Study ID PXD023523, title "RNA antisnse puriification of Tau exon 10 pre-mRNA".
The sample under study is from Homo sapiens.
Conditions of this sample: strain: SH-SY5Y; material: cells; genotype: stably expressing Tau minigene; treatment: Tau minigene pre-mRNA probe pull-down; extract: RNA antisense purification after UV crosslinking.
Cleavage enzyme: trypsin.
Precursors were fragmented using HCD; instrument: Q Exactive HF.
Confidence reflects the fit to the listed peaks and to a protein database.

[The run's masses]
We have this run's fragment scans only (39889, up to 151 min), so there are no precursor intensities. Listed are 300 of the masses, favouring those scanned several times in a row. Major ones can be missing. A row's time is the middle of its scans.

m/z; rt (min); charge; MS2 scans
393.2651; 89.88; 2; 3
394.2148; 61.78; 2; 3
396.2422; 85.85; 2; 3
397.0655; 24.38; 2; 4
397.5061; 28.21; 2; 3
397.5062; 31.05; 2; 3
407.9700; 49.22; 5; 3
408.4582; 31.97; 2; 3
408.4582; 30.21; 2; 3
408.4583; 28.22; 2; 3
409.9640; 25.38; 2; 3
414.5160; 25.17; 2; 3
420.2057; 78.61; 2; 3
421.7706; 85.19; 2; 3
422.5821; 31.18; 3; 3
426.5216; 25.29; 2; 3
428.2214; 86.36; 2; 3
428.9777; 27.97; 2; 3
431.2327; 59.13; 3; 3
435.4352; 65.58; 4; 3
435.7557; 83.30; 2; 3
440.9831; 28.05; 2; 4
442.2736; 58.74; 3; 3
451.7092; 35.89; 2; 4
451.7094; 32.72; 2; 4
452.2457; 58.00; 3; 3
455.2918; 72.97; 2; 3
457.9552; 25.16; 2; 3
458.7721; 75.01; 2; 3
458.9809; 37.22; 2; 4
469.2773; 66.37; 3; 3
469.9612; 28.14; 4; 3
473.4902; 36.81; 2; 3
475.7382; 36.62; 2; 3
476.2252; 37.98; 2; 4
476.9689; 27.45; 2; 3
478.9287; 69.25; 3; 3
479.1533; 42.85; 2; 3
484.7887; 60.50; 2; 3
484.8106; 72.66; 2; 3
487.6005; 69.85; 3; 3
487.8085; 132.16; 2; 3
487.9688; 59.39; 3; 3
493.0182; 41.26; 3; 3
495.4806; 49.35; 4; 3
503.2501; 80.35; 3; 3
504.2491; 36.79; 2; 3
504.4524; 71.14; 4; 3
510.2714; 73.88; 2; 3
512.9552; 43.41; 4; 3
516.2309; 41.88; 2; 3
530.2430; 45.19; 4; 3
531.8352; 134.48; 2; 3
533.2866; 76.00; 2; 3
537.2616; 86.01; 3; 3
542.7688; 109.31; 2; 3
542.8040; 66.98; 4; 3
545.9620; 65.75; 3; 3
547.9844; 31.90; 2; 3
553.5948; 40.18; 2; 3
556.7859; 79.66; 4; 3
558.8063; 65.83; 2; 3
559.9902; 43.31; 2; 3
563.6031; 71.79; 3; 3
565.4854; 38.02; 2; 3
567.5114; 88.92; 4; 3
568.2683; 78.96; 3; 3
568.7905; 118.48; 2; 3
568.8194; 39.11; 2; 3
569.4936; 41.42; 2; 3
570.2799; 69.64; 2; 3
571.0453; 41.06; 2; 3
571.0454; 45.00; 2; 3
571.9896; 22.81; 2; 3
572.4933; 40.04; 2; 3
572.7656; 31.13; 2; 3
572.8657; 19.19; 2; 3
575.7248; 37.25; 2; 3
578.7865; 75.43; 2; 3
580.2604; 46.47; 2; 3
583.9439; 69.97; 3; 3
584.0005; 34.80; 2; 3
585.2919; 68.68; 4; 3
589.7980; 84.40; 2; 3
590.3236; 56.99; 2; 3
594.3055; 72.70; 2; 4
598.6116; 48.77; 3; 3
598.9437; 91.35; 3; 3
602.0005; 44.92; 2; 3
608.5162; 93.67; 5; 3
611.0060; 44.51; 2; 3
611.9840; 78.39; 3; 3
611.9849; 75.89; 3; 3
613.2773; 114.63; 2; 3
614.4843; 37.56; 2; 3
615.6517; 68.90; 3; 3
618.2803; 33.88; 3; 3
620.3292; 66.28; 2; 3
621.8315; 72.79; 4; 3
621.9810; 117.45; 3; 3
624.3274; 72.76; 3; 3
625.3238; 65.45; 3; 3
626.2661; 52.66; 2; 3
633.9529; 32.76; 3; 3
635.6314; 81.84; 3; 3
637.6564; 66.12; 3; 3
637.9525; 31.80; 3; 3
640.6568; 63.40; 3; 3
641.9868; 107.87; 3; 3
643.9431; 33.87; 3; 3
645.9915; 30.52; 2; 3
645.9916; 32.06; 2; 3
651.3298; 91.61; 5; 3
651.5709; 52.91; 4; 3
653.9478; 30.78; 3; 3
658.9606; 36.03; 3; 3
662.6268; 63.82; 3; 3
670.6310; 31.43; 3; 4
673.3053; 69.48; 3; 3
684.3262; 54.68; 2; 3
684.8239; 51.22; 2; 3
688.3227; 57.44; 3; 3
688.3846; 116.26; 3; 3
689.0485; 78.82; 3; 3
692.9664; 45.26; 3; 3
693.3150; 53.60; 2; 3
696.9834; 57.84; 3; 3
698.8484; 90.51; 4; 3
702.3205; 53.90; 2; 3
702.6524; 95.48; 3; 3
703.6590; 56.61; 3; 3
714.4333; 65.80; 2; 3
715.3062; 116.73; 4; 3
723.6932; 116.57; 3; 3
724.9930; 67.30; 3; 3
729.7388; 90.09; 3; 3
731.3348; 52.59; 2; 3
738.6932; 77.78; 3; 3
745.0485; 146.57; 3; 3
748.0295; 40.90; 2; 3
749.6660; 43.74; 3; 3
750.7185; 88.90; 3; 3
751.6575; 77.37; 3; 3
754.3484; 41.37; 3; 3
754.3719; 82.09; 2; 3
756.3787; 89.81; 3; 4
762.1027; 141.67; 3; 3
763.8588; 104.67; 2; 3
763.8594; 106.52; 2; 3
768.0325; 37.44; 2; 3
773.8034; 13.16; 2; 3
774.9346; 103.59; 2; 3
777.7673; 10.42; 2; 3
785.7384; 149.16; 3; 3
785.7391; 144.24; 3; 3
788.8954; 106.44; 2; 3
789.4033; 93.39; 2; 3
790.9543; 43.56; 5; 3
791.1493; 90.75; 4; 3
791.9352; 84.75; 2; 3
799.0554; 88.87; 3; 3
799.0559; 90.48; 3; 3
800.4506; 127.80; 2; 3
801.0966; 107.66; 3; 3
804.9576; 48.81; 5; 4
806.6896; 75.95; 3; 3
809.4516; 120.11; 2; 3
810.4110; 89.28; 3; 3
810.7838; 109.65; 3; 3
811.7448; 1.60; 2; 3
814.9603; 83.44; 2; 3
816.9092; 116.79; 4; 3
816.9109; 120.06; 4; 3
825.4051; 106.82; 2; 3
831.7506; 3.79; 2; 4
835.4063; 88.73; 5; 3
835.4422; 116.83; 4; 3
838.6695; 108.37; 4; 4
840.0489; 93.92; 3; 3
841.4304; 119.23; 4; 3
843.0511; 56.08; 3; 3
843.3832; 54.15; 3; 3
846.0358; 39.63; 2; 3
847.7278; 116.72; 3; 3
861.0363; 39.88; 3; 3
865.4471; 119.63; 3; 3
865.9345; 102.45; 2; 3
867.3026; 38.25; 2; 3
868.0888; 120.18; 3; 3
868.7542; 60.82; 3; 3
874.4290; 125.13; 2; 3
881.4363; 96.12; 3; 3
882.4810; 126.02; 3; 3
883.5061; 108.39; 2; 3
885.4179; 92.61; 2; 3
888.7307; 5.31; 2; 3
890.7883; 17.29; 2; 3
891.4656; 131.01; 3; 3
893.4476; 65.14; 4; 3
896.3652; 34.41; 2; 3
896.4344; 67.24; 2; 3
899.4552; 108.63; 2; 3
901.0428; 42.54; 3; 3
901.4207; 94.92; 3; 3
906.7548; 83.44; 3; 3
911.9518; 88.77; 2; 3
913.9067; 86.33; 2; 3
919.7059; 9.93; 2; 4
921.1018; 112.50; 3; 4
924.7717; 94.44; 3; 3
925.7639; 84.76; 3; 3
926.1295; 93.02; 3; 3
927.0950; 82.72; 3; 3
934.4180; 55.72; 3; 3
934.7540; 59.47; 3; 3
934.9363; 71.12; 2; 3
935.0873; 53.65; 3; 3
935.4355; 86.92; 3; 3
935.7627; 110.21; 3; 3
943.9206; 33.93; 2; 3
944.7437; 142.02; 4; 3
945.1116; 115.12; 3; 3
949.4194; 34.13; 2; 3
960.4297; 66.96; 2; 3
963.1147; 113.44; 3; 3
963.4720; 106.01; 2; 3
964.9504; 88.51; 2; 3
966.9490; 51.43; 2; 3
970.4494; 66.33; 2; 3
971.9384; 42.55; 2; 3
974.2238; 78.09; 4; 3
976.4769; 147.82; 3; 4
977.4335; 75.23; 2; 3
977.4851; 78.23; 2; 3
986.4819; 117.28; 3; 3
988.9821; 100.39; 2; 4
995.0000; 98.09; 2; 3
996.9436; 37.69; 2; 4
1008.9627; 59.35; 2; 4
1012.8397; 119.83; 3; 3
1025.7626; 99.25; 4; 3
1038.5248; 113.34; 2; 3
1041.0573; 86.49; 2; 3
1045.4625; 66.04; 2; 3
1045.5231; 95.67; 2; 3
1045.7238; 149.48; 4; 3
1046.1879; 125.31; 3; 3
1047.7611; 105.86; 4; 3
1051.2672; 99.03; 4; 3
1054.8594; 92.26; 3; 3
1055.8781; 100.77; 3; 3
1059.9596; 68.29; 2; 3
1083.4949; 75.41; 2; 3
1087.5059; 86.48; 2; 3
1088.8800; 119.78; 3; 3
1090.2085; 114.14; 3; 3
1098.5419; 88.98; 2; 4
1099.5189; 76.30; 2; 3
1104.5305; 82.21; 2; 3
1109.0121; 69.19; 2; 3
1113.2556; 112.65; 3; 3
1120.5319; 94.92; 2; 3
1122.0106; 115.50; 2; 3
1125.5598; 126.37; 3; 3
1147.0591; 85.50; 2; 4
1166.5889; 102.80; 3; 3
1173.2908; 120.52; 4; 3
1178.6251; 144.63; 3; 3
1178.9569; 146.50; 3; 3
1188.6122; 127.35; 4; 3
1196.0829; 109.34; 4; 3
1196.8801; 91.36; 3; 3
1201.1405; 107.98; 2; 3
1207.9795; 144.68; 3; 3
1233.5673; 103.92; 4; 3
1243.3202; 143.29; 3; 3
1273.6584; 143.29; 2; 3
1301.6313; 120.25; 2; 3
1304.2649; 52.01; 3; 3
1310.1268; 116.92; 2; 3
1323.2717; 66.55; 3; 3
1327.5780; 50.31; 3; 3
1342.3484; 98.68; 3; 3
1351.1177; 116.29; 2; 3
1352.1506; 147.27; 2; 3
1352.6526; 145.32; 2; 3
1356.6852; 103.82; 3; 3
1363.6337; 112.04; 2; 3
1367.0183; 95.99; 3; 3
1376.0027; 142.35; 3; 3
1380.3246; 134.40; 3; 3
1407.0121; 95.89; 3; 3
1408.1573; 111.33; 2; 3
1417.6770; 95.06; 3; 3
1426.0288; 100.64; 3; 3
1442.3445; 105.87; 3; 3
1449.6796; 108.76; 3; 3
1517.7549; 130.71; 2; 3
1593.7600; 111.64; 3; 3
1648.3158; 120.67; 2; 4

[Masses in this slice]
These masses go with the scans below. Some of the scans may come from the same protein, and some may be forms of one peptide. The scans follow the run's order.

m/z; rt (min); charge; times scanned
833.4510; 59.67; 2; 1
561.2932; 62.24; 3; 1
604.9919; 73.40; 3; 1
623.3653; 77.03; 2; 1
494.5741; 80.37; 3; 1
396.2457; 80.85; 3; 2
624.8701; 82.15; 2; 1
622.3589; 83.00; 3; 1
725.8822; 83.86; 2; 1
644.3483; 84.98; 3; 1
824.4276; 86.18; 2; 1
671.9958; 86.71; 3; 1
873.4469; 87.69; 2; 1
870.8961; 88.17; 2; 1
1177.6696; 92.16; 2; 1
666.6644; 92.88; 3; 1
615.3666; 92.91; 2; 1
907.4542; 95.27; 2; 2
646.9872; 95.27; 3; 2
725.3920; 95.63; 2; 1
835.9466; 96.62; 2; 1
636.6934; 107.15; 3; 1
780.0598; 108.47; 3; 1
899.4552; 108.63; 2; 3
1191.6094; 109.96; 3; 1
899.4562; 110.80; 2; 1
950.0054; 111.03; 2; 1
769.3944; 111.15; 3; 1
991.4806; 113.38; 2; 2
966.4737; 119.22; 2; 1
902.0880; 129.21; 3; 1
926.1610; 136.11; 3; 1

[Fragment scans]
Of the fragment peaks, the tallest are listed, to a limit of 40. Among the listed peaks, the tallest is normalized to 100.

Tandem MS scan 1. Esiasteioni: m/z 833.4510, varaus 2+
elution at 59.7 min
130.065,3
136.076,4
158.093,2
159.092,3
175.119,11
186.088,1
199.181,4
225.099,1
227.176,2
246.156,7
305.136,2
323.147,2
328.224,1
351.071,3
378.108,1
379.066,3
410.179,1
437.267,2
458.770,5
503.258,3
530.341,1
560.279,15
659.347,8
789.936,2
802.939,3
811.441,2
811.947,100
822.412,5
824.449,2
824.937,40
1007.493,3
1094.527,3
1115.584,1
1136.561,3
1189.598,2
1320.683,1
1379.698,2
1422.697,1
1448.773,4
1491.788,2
Ions assigned:
y1+: 175.119
y4+: 530.341
y7++: 458.770
b2+: 227.176
b3+: 328.224
b10+: 1136.561
b12+: 1320.683
b13+: 1491.788
y1-NH3+: 158.093
y12-NH3+: 1422.697
a2+: 199.181
precursor-H2O++: 824.449
precursor-NH3++: 824.937
Imm-Y: 136.076
Interpretation: LITYGSDRTEALK[Carbamyl]R, probability 40%

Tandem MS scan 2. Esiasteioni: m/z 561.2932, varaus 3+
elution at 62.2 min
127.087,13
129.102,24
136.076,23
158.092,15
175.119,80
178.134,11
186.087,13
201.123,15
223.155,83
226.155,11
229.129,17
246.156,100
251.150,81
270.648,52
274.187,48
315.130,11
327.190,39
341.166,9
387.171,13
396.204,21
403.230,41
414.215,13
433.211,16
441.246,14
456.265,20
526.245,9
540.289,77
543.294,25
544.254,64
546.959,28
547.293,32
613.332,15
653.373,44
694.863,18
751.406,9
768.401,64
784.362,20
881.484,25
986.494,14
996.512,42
Ions assigned:
y1+: 175.119
y2+: 274.187
y3+: 403.230
y4+: 540.289
y4++: 270.648
y5+: 653.373
y5++: 327.190
y6+: 768.401
y7+: 881.484
y7++: 441.246
y8+: 996.512
b2+: 251.150
b3+: 414.215
y1-NH3+: 158.092
b3-H2O+: 396.204
b6-NH3+: 784.362
a2+: 223.155
Imm-Y: 136.076
Interpretation: HLYTK[Carbamyl]DIDIHEVR, probability 75%; else [Carbamyl]-HLYTKDIDIHEVR, probability 15%

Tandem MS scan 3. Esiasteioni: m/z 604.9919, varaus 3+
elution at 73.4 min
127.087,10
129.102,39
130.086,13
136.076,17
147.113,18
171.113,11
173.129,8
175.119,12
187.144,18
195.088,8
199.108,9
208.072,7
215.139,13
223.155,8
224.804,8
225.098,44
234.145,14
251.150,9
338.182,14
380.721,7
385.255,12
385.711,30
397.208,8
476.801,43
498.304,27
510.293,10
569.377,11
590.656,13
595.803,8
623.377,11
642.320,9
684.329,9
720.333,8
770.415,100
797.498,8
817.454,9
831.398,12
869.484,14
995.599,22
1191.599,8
Ions assigned:
y1+: 147.113
y2+: 234.145
y3+: 397.208
y3++: 199.108
y4+: 510.293
y5+: 623.377
y6++: 380.721
y7+: 817.454
y11+: 1191.599
b2+: 225.098
b3+: 338.182
b11++: 595.803
y1-H2O+: 129.102
y1-NH3+: 130.086
Imm-Y: 136.076
Interpretation: SHLK[Carbamyl]ITDSAGHILYSK, probability 80%

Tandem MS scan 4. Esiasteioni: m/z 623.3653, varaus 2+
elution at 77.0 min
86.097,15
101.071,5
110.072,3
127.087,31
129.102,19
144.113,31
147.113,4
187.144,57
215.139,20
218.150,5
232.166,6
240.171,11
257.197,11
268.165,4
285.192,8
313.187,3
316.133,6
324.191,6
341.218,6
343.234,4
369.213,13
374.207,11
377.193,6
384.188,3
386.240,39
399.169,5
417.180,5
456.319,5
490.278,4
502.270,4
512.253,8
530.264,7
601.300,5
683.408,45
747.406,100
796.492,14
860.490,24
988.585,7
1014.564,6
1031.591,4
Ions assigned:
y1+: 147.113
y2+: 218.150
y7+: 747.406
y7++: 374.207
y8+: 860.490
y9+: 1031.591
b2+: 215.139
b3+: 386.240
y1-H2O+: 129.102
y7-CH4SO+: 683.408
y8-CH4SO+: 796.492
y9-NH3+: 1014.564
b3-NH3+: 369.213
a2+: 187.144
internal-LK[Carbamyl]-CO: 257.197
internal-LK[Carbamyl]: 285.192
internal-PAM[Oxidation]: 316.133
internal-PAM[Oxidation]T: 417.180
internal-PAM[Oxidation]TI: 530.264
internal-PAM[Oxidation]TIA: 601.300
Imm-L/I: 86.097
Interpretation: TLK[Carbamyl]IPAM[Oxidation]TIAK, probability 90%

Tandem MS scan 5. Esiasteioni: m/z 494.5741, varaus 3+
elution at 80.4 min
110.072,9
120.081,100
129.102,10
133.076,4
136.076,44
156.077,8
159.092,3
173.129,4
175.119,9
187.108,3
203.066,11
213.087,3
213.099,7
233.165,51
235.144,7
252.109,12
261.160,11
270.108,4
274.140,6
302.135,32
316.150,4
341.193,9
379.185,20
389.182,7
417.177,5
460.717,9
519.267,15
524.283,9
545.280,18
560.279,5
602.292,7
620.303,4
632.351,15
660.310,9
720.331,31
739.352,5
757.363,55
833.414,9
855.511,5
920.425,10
Ions assigned:
y1+: 156.077
y2+: 213.099
y3+: 341.193
y5+: 545.280
y6+: 660.310
y7+: 757.363
y7++: 379.185
y8+: 920.425
y8++: 460.717
b2+: 261.160
y7-H2O+: 739.352
a2+: 233.165
internal-SD: 203.066
internal-PD: 213.087
internal-PDG: 270.108
internal-SDV: 302.135
internal-LSD: 316.150
internal-PDGF: 417.177
internal-PDGFKG: 602.292
Imm-H: 110.072
Imm-F: 120.081
Imm-Y: 136.076
Interpretation: FLSDVYPDGFKGH, probability 99%

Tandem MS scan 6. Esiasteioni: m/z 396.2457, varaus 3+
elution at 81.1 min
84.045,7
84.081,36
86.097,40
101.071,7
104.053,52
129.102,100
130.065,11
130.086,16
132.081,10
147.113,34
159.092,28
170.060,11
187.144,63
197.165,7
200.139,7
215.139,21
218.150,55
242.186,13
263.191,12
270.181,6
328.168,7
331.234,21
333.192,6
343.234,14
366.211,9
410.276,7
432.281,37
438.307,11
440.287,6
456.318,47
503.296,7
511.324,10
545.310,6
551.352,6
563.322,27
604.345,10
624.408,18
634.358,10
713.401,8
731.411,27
Against scan 4, this peptide measures about 59.00 Da lighter. Shared peaks include that scan's b2+, y1+ and y2+.
Ions assigned:
y1+: 147.113
y2+: 218.150
y3+: 331.234
y4+: 432.281
y5+: 563.322
y6+: 634.358
y7+: 731.411
y7++: 366.211
b2+: 215.139
b3+: 343.234
b4+: 456.318
b6+: 624.408
y1-H2O+: 129.102
y1-NH3+: 130.086
y2-H2O+: 200.139
y5-H2O+: 545.310
y7-H2O+: 713.401
b4-H2O+: 438.307
a2+: 187.144
internal-LK: 242.186
internal-KIPA: 410.276
Imm-K-NH3: 84.081
Imm-L/I: 86.097
Imm-M: 104.053
Interpretation: TLKIPAMTIAK, probability 99%

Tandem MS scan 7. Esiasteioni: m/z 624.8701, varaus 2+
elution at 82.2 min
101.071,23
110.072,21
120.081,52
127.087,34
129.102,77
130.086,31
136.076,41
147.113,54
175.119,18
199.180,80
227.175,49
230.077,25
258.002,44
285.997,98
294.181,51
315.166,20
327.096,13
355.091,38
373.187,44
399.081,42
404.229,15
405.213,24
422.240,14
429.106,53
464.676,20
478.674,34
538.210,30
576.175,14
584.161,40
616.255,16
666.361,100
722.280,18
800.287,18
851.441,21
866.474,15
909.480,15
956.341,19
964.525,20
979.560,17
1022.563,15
Ions assigned:
y1+: 147.113
y7+: 909.480
y8+: 1022.563
b2+: 227.175
y1-H2O+: 129.102
y1-NH3+: 130.086
a2+: 199.180
internal-INS: 315.166
Imm-Y: 136.076
Interpretation: LIINSLYK[Carbamyl]NK, probability 40%

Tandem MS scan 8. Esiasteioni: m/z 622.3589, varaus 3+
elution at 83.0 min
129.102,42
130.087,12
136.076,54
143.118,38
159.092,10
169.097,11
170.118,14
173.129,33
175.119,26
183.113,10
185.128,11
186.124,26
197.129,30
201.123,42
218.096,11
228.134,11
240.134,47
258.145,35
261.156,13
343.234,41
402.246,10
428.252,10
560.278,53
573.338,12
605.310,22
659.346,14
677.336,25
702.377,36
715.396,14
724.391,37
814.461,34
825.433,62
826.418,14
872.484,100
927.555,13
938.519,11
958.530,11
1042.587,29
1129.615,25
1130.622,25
Ions assigned:
y1+: 175.119
y4+: 402.246
y8+: 724.391
y9+: 825.433
y10+: 938.519
b7+: 715.396
b8+: 814.461
b9+: 927.555
b5-H2O++: 228.134
internal-VTG-H2O: 240.134
internal-VTG: 258.145
Interpretation: KSVTGEIVLITGAGHGIGR, probability 90%

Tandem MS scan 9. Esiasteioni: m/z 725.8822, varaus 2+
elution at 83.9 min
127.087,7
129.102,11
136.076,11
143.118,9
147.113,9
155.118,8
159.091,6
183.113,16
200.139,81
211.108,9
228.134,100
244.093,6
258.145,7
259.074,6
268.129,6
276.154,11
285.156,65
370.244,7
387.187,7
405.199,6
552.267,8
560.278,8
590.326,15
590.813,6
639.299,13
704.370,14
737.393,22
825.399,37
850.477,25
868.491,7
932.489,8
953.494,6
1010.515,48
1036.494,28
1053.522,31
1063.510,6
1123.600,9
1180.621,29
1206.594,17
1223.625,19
Ions assigned:
y1+: 147.113
y2+: 276.154
y3+: 405.199
y4+: 552.267
y5+: 639.299
y7+: 825.399
y9+: 1053.522
y11+: 1223.625
b2+: 228.134
b3+: 285.156
y1-H2O+: 129.102
y2-H2O+: 258.145
y3-H2O+: 387.187
y9-NH3+: 1036.494
y11-NH3+: 1206.594
b2-NH3+: 211.108
b3-NH3+: 268.129
a2+: 200.139
Interpretation: NLGIGK[Carbamyl]VSSFEEK, probability 90%

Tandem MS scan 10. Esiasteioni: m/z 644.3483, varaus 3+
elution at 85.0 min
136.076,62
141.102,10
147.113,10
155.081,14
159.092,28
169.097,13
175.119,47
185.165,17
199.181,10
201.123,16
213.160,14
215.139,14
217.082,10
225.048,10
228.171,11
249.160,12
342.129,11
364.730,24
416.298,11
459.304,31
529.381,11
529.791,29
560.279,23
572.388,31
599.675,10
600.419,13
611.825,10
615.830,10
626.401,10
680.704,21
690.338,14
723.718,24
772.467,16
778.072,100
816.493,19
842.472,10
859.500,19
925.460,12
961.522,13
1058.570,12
Ions assigned:
y1+: 175.119
y3+: 459.304
y4+: 572.388
y6+: 772.467
y7+: 859.500
b2+: 228.171
b9+: 925.460
y5-NH3+: 626.401
y7-NH3+: 842.472
internal-PDE: 342.129
Interpretation: VKPAPDETSFSEALLK[Carbamyl]R, probability 35%

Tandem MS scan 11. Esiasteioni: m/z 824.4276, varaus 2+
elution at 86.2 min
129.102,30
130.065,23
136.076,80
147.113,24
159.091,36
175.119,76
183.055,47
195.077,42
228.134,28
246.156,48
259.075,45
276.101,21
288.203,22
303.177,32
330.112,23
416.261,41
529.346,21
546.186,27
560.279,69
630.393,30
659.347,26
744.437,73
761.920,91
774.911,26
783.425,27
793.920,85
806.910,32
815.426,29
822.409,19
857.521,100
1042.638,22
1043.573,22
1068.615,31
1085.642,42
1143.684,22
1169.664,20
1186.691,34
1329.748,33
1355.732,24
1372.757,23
Ions assigned:
y1+: 175.119
y2+: 303.177
y3+: 416.261
y4+: 529.346
y5+: 630.393
y6+: 744.437
y7+: 857.521
y9+: 1085.642
y10+: 1186.691
y12+: 1372.757
b2+: 276.101
y9-NH3+: 1068.615
y10-NH3+: 1169.664
y12-NH3+: 1355.732
b2-NH3+: 259.075
b3-NH3+: 330.112
b5-NH3+: 546.186
precursor-H2O++: 815.426
internal-LN: 228.134
Interpretation: QM[Oxidation]ADTGK[Carbamyl]LNTLLQR, probability 90%

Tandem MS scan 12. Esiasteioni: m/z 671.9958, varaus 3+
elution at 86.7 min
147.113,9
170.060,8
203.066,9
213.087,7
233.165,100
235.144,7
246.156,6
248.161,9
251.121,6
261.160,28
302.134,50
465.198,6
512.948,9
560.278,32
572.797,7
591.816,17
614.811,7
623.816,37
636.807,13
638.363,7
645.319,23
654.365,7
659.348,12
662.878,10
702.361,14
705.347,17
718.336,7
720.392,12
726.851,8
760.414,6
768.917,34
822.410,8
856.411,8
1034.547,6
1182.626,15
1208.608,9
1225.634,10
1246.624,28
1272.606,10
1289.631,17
Ions assigned: -
Interpretation: no confident match

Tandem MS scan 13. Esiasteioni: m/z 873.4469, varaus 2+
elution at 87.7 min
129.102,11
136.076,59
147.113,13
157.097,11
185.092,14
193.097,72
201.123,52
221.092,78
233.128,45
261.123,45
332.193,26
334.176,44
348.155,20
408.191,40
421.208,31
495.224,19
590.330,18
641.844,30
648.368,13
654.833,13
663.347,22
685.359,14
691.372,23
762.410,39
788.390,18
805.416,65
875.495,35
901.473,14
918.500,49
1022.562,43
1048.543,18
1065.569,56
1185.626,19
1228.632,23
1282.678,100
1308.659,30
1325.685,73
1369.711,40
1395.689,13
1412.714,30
Ions assigned:
y1+: 147.113
y3+: 332.193
y5+: 590.330
y6+: 691.372
y7+: 805.416
y8+: 918.500
y9+: 1065.569
y10+: 1228.632
y11+: 1325.685
y11++: 663.347
y12+: 1412.714
b2+: 221.092
b3+: 334.176
b4+: 421.208
y1-H2O+: 129.102
y7-NH3+: 788.390
y8-NH3+: 901.473
y9-NH3+: 1048.543
y11-NH3+: 1308.659
y11-NH3++: 654.833
y12-NH3+: 1395.689
a2+: 193.097
internal-SP-CO: 157.097
internal-SP: 185.092
internal-IS: 201.123
internal-PY-CO: 233.128
internal-PY: 261.123
internal-SPY: 348.155
internal-PYF: 408.191
internal-SPYF: 495.224
Imm-Y: 136.076
Interpretation: GYISPYFINTSK[Carbamyl]GQK, probability 90%

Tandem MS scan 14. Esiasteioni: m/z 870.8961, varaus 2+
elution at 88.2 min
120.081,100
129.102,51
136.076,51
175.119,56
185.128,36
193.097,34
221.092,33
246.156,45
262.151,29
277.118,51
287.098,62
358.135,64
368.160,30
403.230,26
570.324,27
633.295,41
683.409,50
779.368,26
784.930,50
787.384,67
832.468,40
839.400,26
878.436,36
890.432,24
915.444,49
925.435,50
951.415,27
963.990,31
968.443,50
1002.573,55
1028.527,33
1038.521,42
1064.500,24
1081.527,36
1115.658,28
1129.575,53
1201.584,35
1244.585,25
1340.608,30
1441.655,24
Ions assigned:
y1+: 175.119
y2+: 262.151
y6+: 839.400
y7+: 968.443
y8+: 1081.527
y9+: 1244.585
b2+: 221.092
b3+: 368.160
y7-NH3+: 951.415
y8-NH3+: 1064.500
a2+: 193.097
Imm-F: 120.081
Imm-Y: 136.076
Interpretation: GYFEYIEENK[Carbamyl]YSR, probability 85%

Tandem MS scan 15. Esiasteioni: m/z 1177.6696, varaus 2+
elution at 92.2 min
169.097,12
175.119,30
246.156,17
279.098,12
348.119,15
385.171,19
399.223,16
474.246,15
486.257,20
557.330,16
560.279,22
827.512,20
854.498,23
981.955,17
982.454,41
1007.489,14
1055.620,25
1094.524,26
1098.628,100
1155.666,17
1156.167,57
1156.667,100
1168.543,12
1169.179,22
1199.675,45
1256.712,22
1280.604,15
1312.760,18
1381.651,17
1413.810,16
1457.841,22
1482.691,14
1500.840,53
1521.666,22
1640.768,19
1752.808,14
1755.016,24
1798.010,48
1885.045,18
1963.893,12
Ions assigned:
y1+: 175.119
y7+: 827.512
y10+: 1098.628
y11+: 1199.675
y12+: 1312.760
y13+: 1413.810
y14+: 1500.840
y17+: 1798.010
y18+: 1885.045
b5+: 557.330
b8+: 854.498
b11+: 1155.666
b12+: 1256.712
internal-LTPS: 399.223
internal-PTVST: 486.257
Interpretation: VKLESPTVSTLTPSSPGK[Carbamyl]LLTR, probability 35%

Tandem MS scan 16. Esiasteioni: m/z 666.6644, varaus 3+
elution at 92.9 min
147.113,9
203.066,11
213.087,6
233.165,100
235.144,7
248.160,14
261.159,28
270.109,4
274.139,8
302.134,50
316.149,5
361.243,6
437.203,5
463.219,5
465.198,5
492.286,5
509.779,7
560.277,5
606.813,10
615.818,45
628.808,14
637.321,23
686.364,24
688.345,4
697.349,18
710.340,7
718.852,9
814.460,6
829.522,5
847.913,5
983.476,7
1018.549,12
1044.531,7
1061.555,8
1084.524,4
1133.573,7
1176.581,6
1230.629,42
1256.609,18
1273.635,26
Ions assigned: -
Interpretation: no peptide assigned

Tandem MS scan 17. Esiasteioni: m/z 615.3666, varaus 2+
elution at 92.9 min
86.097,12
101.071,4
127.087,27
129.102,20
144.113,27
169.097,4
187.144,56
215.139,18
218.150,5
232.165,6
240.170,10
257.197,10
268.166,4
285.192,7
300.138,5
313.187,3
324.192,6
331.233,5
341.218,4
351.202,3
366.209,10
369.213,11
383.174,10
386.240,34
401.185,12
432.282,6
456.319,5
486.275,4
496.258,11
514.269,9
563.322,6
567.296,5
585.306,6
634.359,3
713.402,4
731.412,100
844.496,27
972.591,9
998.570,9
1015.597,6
Relative to scan 4, the neutral mass is about 16.00 Da lighter. The peaks in common include scan 4's b2+, b3+ and y2+. Moved by the same mass, divided by the ion's charge: that scan's y7+ to 731.412, y7++ to 366.209, y8+ to 844.496, y9+ to 1015.597.
Ions assigned:
y2+: 218.150
y3+: 331.233
y4+: 432.282
y5+: 563.322
y6+: 634.359
y7+: 731.412
y7++: 366.209
y8+: 844.496
y9+: 1015.597
b2+: 215.139
b3+: 386.240
y1-H2O+: 129.102
y7-H2O+: 713.402
y9-NH3+: 998.570
b3-NH3+: 369.213
a2+: 187.144
internal-PA: 169.097
internal-LK[Carbamyl]-CO: 257.197
internal-LK[Carbamyl]: 285.192
internal-PAM: 300.138
internal-PAMT: 401.185
internal-PAMTI: 514.269
internal-PAMTIA: 585.306
Imm-L/I: 86.097
Interpretation: TLK[Carbamyl]IPAMTIAK, probability 90%

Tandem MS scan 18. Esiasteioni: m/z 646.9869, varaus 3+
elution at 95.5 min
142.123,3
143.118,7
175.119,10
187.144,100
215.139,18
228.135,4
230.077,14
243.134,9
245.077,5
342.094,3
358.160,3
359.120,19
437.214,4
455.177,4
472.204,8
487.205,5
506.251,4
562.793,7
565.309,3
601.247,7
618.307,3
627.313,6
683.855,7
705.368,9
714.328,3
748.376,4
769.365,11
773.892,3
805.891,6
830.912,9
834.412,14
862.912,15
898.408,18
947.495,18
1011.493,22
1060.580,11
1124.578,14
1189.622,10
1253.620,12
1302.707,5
Ions assigned:
y1+: 175.119
y3+: 437.214
y4+: 565.309
y6+: 769.365
y7+: 898.408
y8+: 1011.493
y8++: 506.251
y9+: 1124.578
y9++: 562.793
y10+: 1253.620
y10++: 627.313
y11++: 683.855
y12++: 748.376
y13++: 805.891
y14++: 862.912
b2+: 215.139
y6-CH4SO+: 705.368
y7-CH4SO+: 834.412
y8-CH4SO+: 947.495
y9-CH4SO+: 1060.580
y10-CH4SO+: 1189.622
y10-H2O++: 618.307
y11-CH4SO+: 1302.707
y13-CH4SO++: 773.892
y14-CH4SO++: 830.912
a2+: 187.144
internal-LN: 228.135
internal-ND: 230.077
internal-EL: 243.134
internal-DE: 245.077
internal-DEL: 358.160
internal-NDE: 359.120
internal-LNDE: 472.204
internal-DELE: 487.205
Interpretation: TLNDELEIIEGM[Oxidation]KFDR, probability 99%

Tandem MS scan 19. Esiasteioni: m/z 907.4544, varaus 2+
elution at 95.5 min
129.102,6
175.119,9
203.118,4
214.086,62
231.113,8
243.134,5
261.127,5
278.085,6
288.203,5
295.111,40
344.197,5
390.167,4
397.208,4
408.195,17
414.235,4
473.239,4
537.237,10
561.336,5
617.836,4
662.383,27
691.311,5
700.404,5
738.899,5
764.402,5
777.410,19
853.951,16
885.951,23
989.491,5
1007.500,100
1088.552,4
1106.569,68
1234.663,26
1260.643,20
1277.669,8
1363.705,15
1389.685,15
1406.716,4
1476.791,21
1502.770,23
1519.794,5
Ions assigned:
y1+: 175.119
y2+: 288.203
y5+: 561.336
y6+: 662.383
y7+: 777.410
y9+: 1007.500
y10+: 1106.569
y11+: 1277.669
y12+: 1406.716
y13+: 1519.794
b2+: 295.111
b3+: 408.195
b4+: 537.237
y9-H2O+: 989.491
y10-H2O+: 1088.552
y11-NH3+: 1260.643
y12-NH3+: 1389.685
y13-NH3+: 1502.770
b2-CH4SO+: 231.113
b3-CH4SO+: 344.197
b4-CH4SO+: 473.239
b5-NH3+: 691.311
internal-LE: 243.134
internal-M[Oxidation]L: 261.127
internal-M[Oxidation]LE: 390.167
internal-LEK[Carbamyl]: 414.235
Interpretation: FM[Oxidation]LEK[Carbamyl]VTEDTSSVLR, probability 90%

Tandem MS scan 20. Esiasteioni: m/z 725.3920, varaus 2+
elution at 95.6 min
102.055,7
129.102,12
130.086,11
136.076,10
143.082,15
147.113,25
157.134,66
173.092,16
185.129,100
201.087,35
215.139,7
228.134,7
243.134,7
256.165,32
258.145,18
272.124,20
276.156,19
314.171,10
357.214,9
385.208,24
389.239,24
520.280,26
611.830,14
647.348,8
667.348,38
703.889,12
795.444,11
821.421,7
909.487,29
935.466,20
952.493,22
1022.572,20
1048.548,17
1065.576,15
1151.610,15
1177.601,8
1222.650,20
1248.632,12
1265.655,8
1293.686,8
Ions assigned: -
Interpretation: none found

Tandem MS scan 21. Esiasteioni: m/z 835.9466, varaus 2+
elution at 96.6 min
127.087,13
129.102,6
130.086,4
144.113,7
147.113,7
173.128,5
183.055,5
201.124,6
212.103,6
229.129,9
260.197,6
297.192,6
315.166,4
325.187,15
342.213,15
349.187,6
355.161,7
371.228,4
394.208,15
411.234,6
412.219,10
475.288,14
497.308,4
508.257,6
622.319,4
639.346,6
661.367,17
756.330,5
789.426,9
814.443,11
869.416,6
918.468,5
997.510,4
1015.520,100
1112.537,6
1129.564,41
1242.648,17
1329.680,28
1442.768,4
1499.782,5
Ions assigned:
y1+: 147.113
y2+: 260.197
y4+: 475.288
y5+: 661.367
y6+: 789.426
y7+: 918.468
y8+: 1015.520
y9+: 1129.564
y10+: 1242.648
y11+: 1329.680
y12+: 1442.768
y13+: 1499.782
b2+: 229.129
b3+: 342.213
y1-H2O+: 129.102
y1-NH3+: 130.086
y3-NH3+: 371.228
y8-H2O+: 997.510
y9-NH3+: 1112.537
b2-NH3+: 212.103
b3-NH3+: 325.187
b4-H2O+: 411.234
b4-NH3+: 412.219
b6-NH3+: 639.346
a1+: 144.113
internal-IS-CO: 173.128
internal-IS: 201.124
internal-SLN: 315.166
internal-PEQ: 355.161
internal-PEQWSQ: 756.330
Interpretation: K[Carbamyl]GISLNPEQWSQLK, probability 85%; else [Carbamyl]-KGISLNPEQWSQLK, probability 5%

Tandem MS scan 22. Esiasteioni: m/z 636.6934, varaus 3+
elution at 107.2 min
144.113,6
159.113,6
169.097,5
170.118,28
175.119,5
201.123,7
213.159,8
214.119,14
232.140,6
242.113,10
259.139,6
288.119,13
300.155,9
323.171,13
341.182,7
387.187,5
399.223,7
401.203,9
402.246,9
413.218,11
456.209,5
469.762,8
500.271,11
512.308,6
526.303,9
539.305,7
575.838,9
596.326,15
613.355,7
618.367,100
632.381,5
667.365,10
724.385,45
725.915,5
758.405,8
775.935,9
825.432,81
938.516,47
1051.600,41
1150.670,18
Against scan 8, this peptide measures about 43.00 Da heavier. Shared peaks include that scan's y1+, y4+, y8+, y9+ and y10+. Moved by the same mass: scan 8's b7+ to 758.405.
Ions assigned:
y1+: 175.119
y2+: 232.140
y4+: 402.246
y5+: 539.305
y6+: 596.326
y7+: 667.365
y8+: 724.385
y9+: 825.432
y9++: 413.218
y10+: 938.516
y10++: 469.762
y11+: 1051.600
y11++: 526.303
y12+: 1150.670
y12++: 575.838
y13++: 632.381
y16++: 775.935
b2+: 259.139
b7+: 758.405
b2-NH3+: 242.113
b3-NH3+: 341.182
a1+: 144.113
internal-VT: 201.123
internal-IV: 213.159
internal-TGE: 288.119
internal-GEI: 300.155
internal-VTGE: 387.187
internal-GEIV: 399.223
internal-TGEI: 401.203
Interpretation: K[Carbamyl]SVTGEIVLITGAGHGIGR, probability 55%; else [Carbamyl]-KSVTGEIVLITGAGHGIGR, probability 35%

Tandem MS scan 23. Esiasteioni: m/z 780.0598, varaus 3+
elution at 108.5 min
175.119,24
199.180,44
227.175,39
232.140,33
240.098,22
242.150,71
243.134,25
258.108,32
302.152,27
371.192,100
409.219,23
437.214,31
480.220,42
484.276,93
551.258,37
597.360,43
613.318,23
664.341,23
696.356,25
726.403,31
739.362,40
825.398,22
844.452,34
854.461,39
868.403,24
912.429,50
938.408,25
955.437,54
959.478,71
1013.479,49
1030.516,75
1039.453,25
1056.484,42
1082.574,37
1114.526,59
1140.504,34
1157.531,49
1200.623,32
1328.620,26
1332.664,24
Ions assigned:
y5+: 739.362
y6+: 868.403
y7+: 955.437
y8+: 1056.484
y9+: 1157.531
b2+: 242.150
b3+: 371.192
b4+: 484.276
b5+: 597.360
b6+: 726.403
b7+: 854.461
b9+: 1082.574
y7-NH3+: 938.408
y8-NH3+: 1039.453
y9-NH3+: 1140.504
internal-II-CO: 199.180
internal-II: 227.175
internal-QE-H2O: 240.098
internal-EI: 243.134
internal-QE: 258.108
Interpretation: IQEIIEQLDVTTSEYEK[Carbamyl]EK, probability 85%

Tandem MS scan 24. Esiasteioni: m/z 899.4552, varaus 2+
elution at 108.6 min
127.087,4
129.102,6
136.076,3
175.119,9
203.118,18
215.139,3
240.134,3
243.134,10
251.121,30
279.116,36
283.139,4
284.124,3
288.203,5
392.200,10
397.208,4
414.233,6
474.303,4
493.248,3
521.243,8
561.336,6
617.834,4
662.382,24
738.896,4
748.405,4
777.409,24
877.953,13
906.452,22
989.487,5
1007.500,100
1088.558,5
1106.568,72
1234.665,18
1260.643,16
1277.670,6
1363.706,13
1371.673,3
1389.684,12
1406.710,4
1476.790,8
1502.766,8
Against scan 19, the neutral mass is about 16.00 Da lighter. Recurring here: that scan's y2+, y5+, y6+, y7+, y9+, y10+, y11+ and y12+. Shifted by that mass: that scan's b2+ to 279.116, b3+ to 392.200, b4+ to 521.243.
Ions assigned:
y1+: 175.119
y2+: 288.203
y4+: 474.303
y5+: 561.336
y6+: 662.382
y7+: 777.409
y8+: 906.452
y9+: 1007.500
y10+: 1106.568
y11+: 1277.670
y12+: 1406.710
b2+: 279.116
b3+: 392.200
b4+: 521.243
y9-H2O+: 989.487
y10-H2O+: 1088.558
y11-NH3+: 1260.643
y12-NH3+: 1389.684
y13-NH3+: 1502.766
a2+: 251.121
a4+: 493.248
internal-LE-CO: 215.139
internal-LE: 243.134
internal-LEK[Carbamyl]: 414.233
Interpretation: FMLEK[Carbamyl]VTEDTSSVLR, probability 90%

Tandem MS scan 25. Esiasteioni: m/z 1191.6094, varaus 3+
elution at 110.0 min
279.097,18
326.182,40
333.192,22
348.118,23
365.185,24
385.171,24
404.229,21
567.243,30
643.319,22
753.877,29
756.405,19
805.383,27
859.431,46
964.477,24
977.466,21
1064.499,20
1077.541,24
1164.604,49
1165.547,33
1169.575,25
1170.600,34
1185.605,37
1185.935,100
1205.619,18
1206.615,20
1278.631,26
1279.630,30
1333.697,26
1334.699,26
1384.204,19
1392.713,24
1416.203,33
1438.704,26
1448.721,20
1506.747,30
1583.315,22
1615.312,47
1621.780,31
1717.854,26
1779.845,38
Ions assigned:
y3+: 365.185
y5+: 567.243
y9+: 964.477
y11+: 1206.615
y12+: 1334.699
y14+: 1506.747
y14++: 753.877
y15+: 1621.780
y17+: 1779.845
y27++: 1416.203
y31++: 1615.312
y27-CH4SO++: 1384.204
y31-CH4SO++: 1583.315
b3-H2O+: 326.182
b13-NH3+: 1392.713
precursor-H2O+++: 1185.605
precursor-NH3+++: 1185.935
Interpretation: QSKPVTTPEEIAQVATISAN[Deamidated]GDKEIGNIISDAM[Oxidation]K, probability 90%

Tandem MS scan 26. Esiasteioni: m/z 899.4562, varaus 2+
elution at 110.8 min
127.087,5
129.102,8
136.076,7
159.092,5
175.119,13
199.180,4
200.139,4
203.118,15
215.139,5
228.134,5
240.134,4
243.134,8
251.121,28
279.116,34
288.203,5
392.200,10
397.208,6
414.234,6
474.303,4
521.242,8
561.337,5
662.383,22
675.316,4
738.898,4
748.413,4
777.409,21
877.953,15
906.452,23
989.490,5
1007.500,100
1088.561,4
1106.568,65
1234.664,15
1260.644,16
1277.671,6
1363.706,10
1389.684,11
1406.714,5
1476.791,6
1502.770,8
The same precursor as scan 24, but 2 min later. The peaks in common include scan 24's y5+, y6+, y7+, y8+, y9+, y10+, y11+ and y12+.
Ions assigned:
y1+: 175.119
y2+: 288.203
y4+: 474.303
y5+: 561.337
y6+: 662.383
y7+: 777.409
y8+: 906.452
y9+: 1007.500
y10+: 1106.568
y11+: 1277.671
y12+: 1406.714
b2+: 279.116
b3+: 392.200
b4+: 521.242
y9-H2O+: 989.490
y10-H2O+: 1088.561
y11-NH3+: 1260.644
y12-NH3+: 1389.684
y13-NH3+: 1502.770
b5-NH3+: 675.316
a2+: 251.121
internal-LE-CO: 215.139
internal-LE: 243.134
internal-LEK[Carbamyl]: 414.234
Interpretation: FMLEK[Carbamyl]VTEDTSSVLR, probability 90%

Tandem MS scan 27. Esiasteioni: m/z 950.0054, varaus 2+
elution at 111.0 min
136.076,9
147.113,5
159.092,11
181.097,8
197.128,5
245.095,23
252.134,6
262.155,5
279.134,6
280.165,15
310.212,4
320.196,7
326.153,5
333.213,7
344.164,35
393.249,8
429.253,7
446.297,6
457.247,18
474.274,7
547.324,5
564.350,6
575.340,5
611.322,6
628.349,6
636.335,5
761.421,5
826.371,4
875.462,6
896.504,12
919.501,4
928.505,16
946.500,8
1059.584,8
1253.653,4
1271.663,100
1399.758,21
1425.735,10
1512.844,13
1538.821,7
Ions assigned:
y1+: 147.113
y3+: 333.213
y4+: 446.297
y5+: 575.340
y6+: 761.421
y7+: 875.462
y8+: 946.500
y9+: 1059.584
y11+: 1271.663
y11++: 636.335
b2+: 245.095
b3+: 344.164
b4+: 457.247
b5+: 628.349
y11-H2O+: 1253.653
y12-NH3+: 1425.735
y13-NH3+: 1538.821
b2-CH4SO+: 181.097
b3-CH4SO+: 280.165
b3-H2O+: 326.153
b4-CH4SO+: 393.249
b5-CH4SO+: 564.350
b5-NH3+: 611.322
a4+: 429.253
internal-PV: 197.128
internal-PVI: 310.212
Imm-W: 159.092
Interpretation: M[Oxidation]PVIK[Carbamyl]PDIANWELSVK, probability 85%

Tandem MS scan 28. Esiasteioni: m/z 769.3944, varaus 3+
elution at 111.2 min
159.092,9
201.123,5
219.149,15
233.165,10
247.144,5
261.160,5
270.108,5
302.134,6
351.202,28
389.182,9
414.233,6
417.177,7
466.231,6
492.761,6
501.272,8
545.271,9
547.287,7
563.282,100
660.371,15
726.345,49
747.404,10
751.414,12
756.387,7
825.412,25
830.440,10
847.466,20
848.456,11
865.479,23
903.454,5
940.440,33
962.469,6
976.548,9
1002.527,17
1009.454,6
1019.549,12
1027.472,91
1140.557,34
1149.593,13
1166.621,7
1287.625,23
Ions assigned:
y3+: 351.202
y4+: 466.231
y5+: 563.282
y6+: 726.345
y7+: 825.412
y8+: 940.440
y9+: 1027.472
y10+: 1140.557
y11+: 1287.625
b2+: 247.144
b5+: 547.287
b6+: 660.371
b7+: 747.404
b8+: 848.456
b9+: 1019.549
b10+: 1166.621
y5-H2O+: 545.271
y9-H2O+: 1009.454
b8-H2O+: 830.440
b9-NH3+: 1002.527
b9-H2O++: 501.272
b10-NH3+: 1149.593
a2+: 219.149
internal-IS: 201.123
internal-FL-CO: 233.165
internal-FL: 261.160
internal-PDG: 270.108
internal-SDV: 302.134
internal-KGDI: 414.233
internal-PDGF: 417.177
Interpretation: FVKGDISTK[Carbamyl]FLSDVYPDGFK, probability 90%

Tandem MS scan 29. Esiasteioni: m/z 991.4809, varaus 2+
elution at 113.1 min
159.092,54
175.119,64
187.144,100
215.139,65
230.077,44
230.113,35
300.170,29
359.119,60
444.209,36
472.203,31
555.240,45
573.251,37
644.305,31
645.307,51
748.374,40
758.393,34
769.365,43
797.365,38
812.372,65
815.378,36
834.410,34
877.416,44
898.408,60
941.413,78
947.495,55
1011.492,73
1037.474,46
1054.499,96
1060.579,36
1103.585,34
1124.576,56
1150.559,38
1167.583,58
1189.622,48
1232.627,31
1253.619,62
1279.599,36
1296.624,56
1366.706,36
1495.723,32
Against scan 18, this peptide measures about 43.01 Da heavier. Recurring here: scan 18's b2+ and y1+. Moved by the same mass: scan 18's y6+ to 812.372, y7+ to 941.413, y8+ to 1054.499, y9+ to 1167.583, y10+ to 1296.624.
Ions assigned:
y1+: 175.119
y6+: 812.372
y7+: 941.413
y8+: 1054.499
y9+: 1167.583
y10+: 1296.624
b2+: 215.139
b4+: 444.209
b5+: 573.251
b7+: 815.378
y6-CH4SO+: 748.374
y7-CH4SO+: 877.416
y8-NH3+: 1037.474
y9-CH4SO+: 1103.585
y9-NH3+: 1150.559
y10-CH4SO+: 1232.627
y10-NH3+: 1279.599
b5-H2O+: 555.240
b7-H2O+: 797.365
a2+: 187.144
internal-ND: 230.077
internal-NDE: 359.119
internal-LNDE: 472.203
Interpretation: TLNDELEIIEGM[Oxidation]K[Carbamyl]FDR, probability 65%

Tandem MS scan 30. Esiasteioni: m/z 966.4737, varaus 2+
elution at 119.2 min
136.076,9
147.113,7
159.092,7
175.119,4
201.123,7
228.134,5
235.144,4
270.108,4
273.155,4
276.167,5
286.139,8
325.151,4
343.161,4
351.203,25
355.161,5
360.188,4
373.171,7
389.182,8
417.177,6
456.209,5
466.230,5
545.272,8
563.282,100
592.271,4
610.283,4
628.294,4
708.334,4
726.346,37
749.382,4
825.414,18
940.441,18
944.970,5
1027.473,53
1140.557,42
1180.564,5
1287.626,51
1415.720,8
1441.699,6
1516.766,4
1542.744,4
Relative to scan 28, the neutral mass is about 374.23 Da lighter. Recurring here: scan 28's y4+, y5+, y6+, y7+, y8+, y9+, y10+ and y11+. Shifted by that mass: that scan's b6+ to 286.139 (b3+ here), b7+ to 373.171 (b4+ here).
Ions assigned:
y1+: 147.113
y3+: 351.203
y4+: 466.230
y5+: 563.282
y6+: 726.346
y7+: 825.414
y8+: 940.441
y9+: 1027.473
y10+: 1140.557
y11+: 1287.626
b3+: 286.139
b4+: 373.171
y5-H2O+: 545.272
y6-H2O+: 708.334
y12-NH3+: 1441.699
y13-NH3+: 1542.744
b4-H2O+: 355.161
b5-H2O+: 456.209
b6-NH3+: 628.294
internal-IS: 201.123
internal-PDG: 270.108
internal-TK[Carbamyl]: 273.155
internal-STK[Carbamyl]: 360.188
internal-PDGF: 417.177
Imm-Y: 136.076
Interpretation: GDISTK[Carbamyl]FLSDVYPDGFK, probability 90%

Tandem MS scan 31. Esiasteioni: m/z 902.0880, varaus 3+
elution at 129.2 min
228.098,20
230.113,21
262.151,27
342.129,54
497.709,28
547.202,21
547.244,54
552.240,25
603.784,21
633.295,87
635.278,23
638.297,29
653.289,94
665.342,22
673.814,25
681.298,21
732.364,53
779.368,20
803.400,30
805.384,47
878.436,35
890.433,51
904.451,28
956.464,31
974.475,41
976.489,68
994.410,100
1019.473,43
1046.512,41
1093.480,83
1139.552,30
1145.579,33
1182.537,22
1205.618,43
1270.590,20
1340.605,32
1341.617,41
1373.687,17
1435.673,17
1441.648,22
Ions assigned: -
Interpretation: unassigned

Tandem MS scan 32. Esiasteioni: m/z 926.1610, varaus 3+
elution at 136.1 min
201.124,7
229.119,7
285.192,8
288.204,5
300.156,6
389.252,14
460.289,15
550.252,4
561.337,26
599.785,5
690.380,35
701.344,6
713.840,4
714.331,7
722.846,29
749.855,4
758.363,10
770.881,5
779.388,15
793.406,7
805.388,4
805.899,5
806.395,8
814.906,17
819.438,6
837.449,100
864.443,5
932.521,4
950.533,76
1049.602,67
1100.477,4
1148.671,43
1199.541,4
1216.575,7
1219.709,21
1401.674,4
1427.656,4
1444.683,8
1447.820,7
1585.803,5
Ions assigned:
y2+: 288.204
y3+: 389.252
y4+: 460.289
y5+: 561.337
y6+: 690.380
y7+: 837.449
y8+: 950.533
y9+: 1049.602
y10+: 1148.671
y11+: 1219.709
y13+: 1447.820
b2+: 285.192
b10+: 1216.575
b12+: 1444.683
b12++: 722.846
b13++: 779.388
b14++: 814.906
b15++: 864.443
y7-H2O+: 819.438
y8-H2O+: 932.521
b9-NH3+: 1100.477
b9-H2O++: 550.252
b10-NH3+: 1199.541
b10-H2O++: 599.785
b12-NH3+: 1427.656
b12-H2O++: 713.840
b12-NH3++: 714.331
b13-NH3++: 770.881
b14-H2O++: 805.899
b14-NH3++: 806.395
internal-TV: 201.124
internal-LD: 229.119
internal-DLA: 300.156
Interpretation: IK[Carbamyl]EDEDDKTVLDLAVVLFETATLR, probability 80%; else IKEDEDDK[Carbamyl]TVLDLAVVLFETATLR, probability 10%

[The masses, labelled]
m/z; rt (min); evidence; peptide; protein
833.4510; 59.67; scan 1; LITYGSDRTEALK[Carbamyl]R (only a guess); PCCA, if the peptide is right
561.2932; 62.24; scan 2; HLYTK[Carbamyl]DIDIHEVR (site uncertain); HNRNPU
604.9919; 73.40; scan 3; SHLK[Carbamyl]ITDSAGHILYSK (uncertain); TMED10, if the peptide is right
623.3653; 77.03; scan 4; TLK[Carbamyl]IPAM[Oxidation]TIAK; HSPD1
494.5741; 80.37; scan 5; FLSDVYPDGFKGH; PCCA
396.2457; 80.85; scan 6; TLKIPAMTIAK; HSPD1
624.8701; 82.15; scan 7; LIINSLYK[Carbamyl]NK (only a guess); HSP90B1, if the peptide is right
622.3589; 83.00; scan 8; KSVTGEIVLITGAGHGIGR; HSD17B11
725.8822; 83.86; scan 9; NLGIGK[Carbamyl]VSSFEEK; MDH2
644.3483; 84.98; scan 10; VKPAPDETSFSEALLK[Carbamyl]R (only a guess); ILF2, if the peptide is right
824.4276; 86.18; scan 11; QM[Oxidation]ADTGK[Carbamyl]LNTLLQR; HNRNPU
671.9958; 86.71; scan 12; unlabelled; -
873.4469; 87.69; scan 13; GYISPYFINTSK[Carbamyl]GQK; HSPD1
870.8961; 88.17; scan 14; GYFEYIEENK[Carbamyl]YSR; HNRNPU
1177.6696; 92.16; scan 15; VKLESPTVSTLTPSSPGK[Carbamyl]LLTR (only a guess); PYCR2, if the peptide is right
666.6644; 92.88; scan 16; unlabelled; -
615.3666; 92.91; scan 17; TLK[Carbamyl]IPAMTIAK; HSPD1
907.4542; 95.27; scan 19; FM[Oxidation]LEK[Carbamyl]VTEDTSSVLR; PCCA
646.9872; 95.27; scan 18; TLNDELEIIEGM[Oxidation]KFDR; HSPD1
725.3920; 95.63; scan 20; unlabelled; -
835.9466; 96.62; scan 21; K[Carbamyl]GISLNPEQWSQLK (site uncertain); SUB1
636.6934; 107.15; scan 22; K[Carbamyl]SVTGEIVLITGAGHGIGR (site uncertain); HSD17B11
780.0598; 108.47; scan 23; IQEIIEQLDVTTSEYEK[Carbamyl]EK; HSPD1
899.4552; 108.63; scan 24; FMLEK[Carbamyl]VTEDTSSVLR; PCCA
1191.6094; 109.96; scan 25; QSKPVTTPEEIAQVATISAN[Deamidated]GDKEIGNIISDAM[Oxidation]K; HSPD1
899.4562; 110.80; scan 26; FMLEK[Carbamyl]VTEDTSSVLR; PCCA
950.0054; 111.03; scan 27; M[Oxidation]PVIK[Carbamyl]PDIANWELSVK; PCCA
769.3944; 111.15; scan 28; FVKGDISTK[Carbamyl]FLSDVYPDGFK; PCCA
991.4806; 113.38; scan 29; TLNDELEIIEGM[Oxidation]K[Carbamyl]FDR (uncertain); HSPD1, if the peptide is right
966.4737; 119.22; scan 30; GDISTK[Carbamyl]FLSDVYPDGFK; PCCA
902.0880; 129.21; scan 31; unlabelled; -
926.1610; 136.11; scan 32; IK[Carbamyl]EDEDDKTVLDLAVVLFETATLR (site uncertain); HSP90B1

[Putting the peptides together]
- Scans 2, 11 and 14: 3 peptides of Heterogeneous nuclear ribonucleoprotein U (HNRNPU, Q00839). These scans cover residues 256-268, 348-360 and 545-558 of its 825 residues.
- Scans 4, 6, 13, 17, 18, 23 and 25: 5 peptides of 60 kDa heat shock protein, mitochondrial (HSPD1, P10809). These scans cover residues 158-191, 206-236, 371-389 and 471-481 of its 573 residues. Scan 29 may belong here too.
- Scans 5, 19, 24, 26, 27, 28 and 30: 5 peptides of Propionyl-CoA carboxylase alpha chain, mitochondrial (PCCA, P05165). These scans cover residues 494-515, 549-564 and 649-663 of its 728 residues. Scan 1 may belong here too.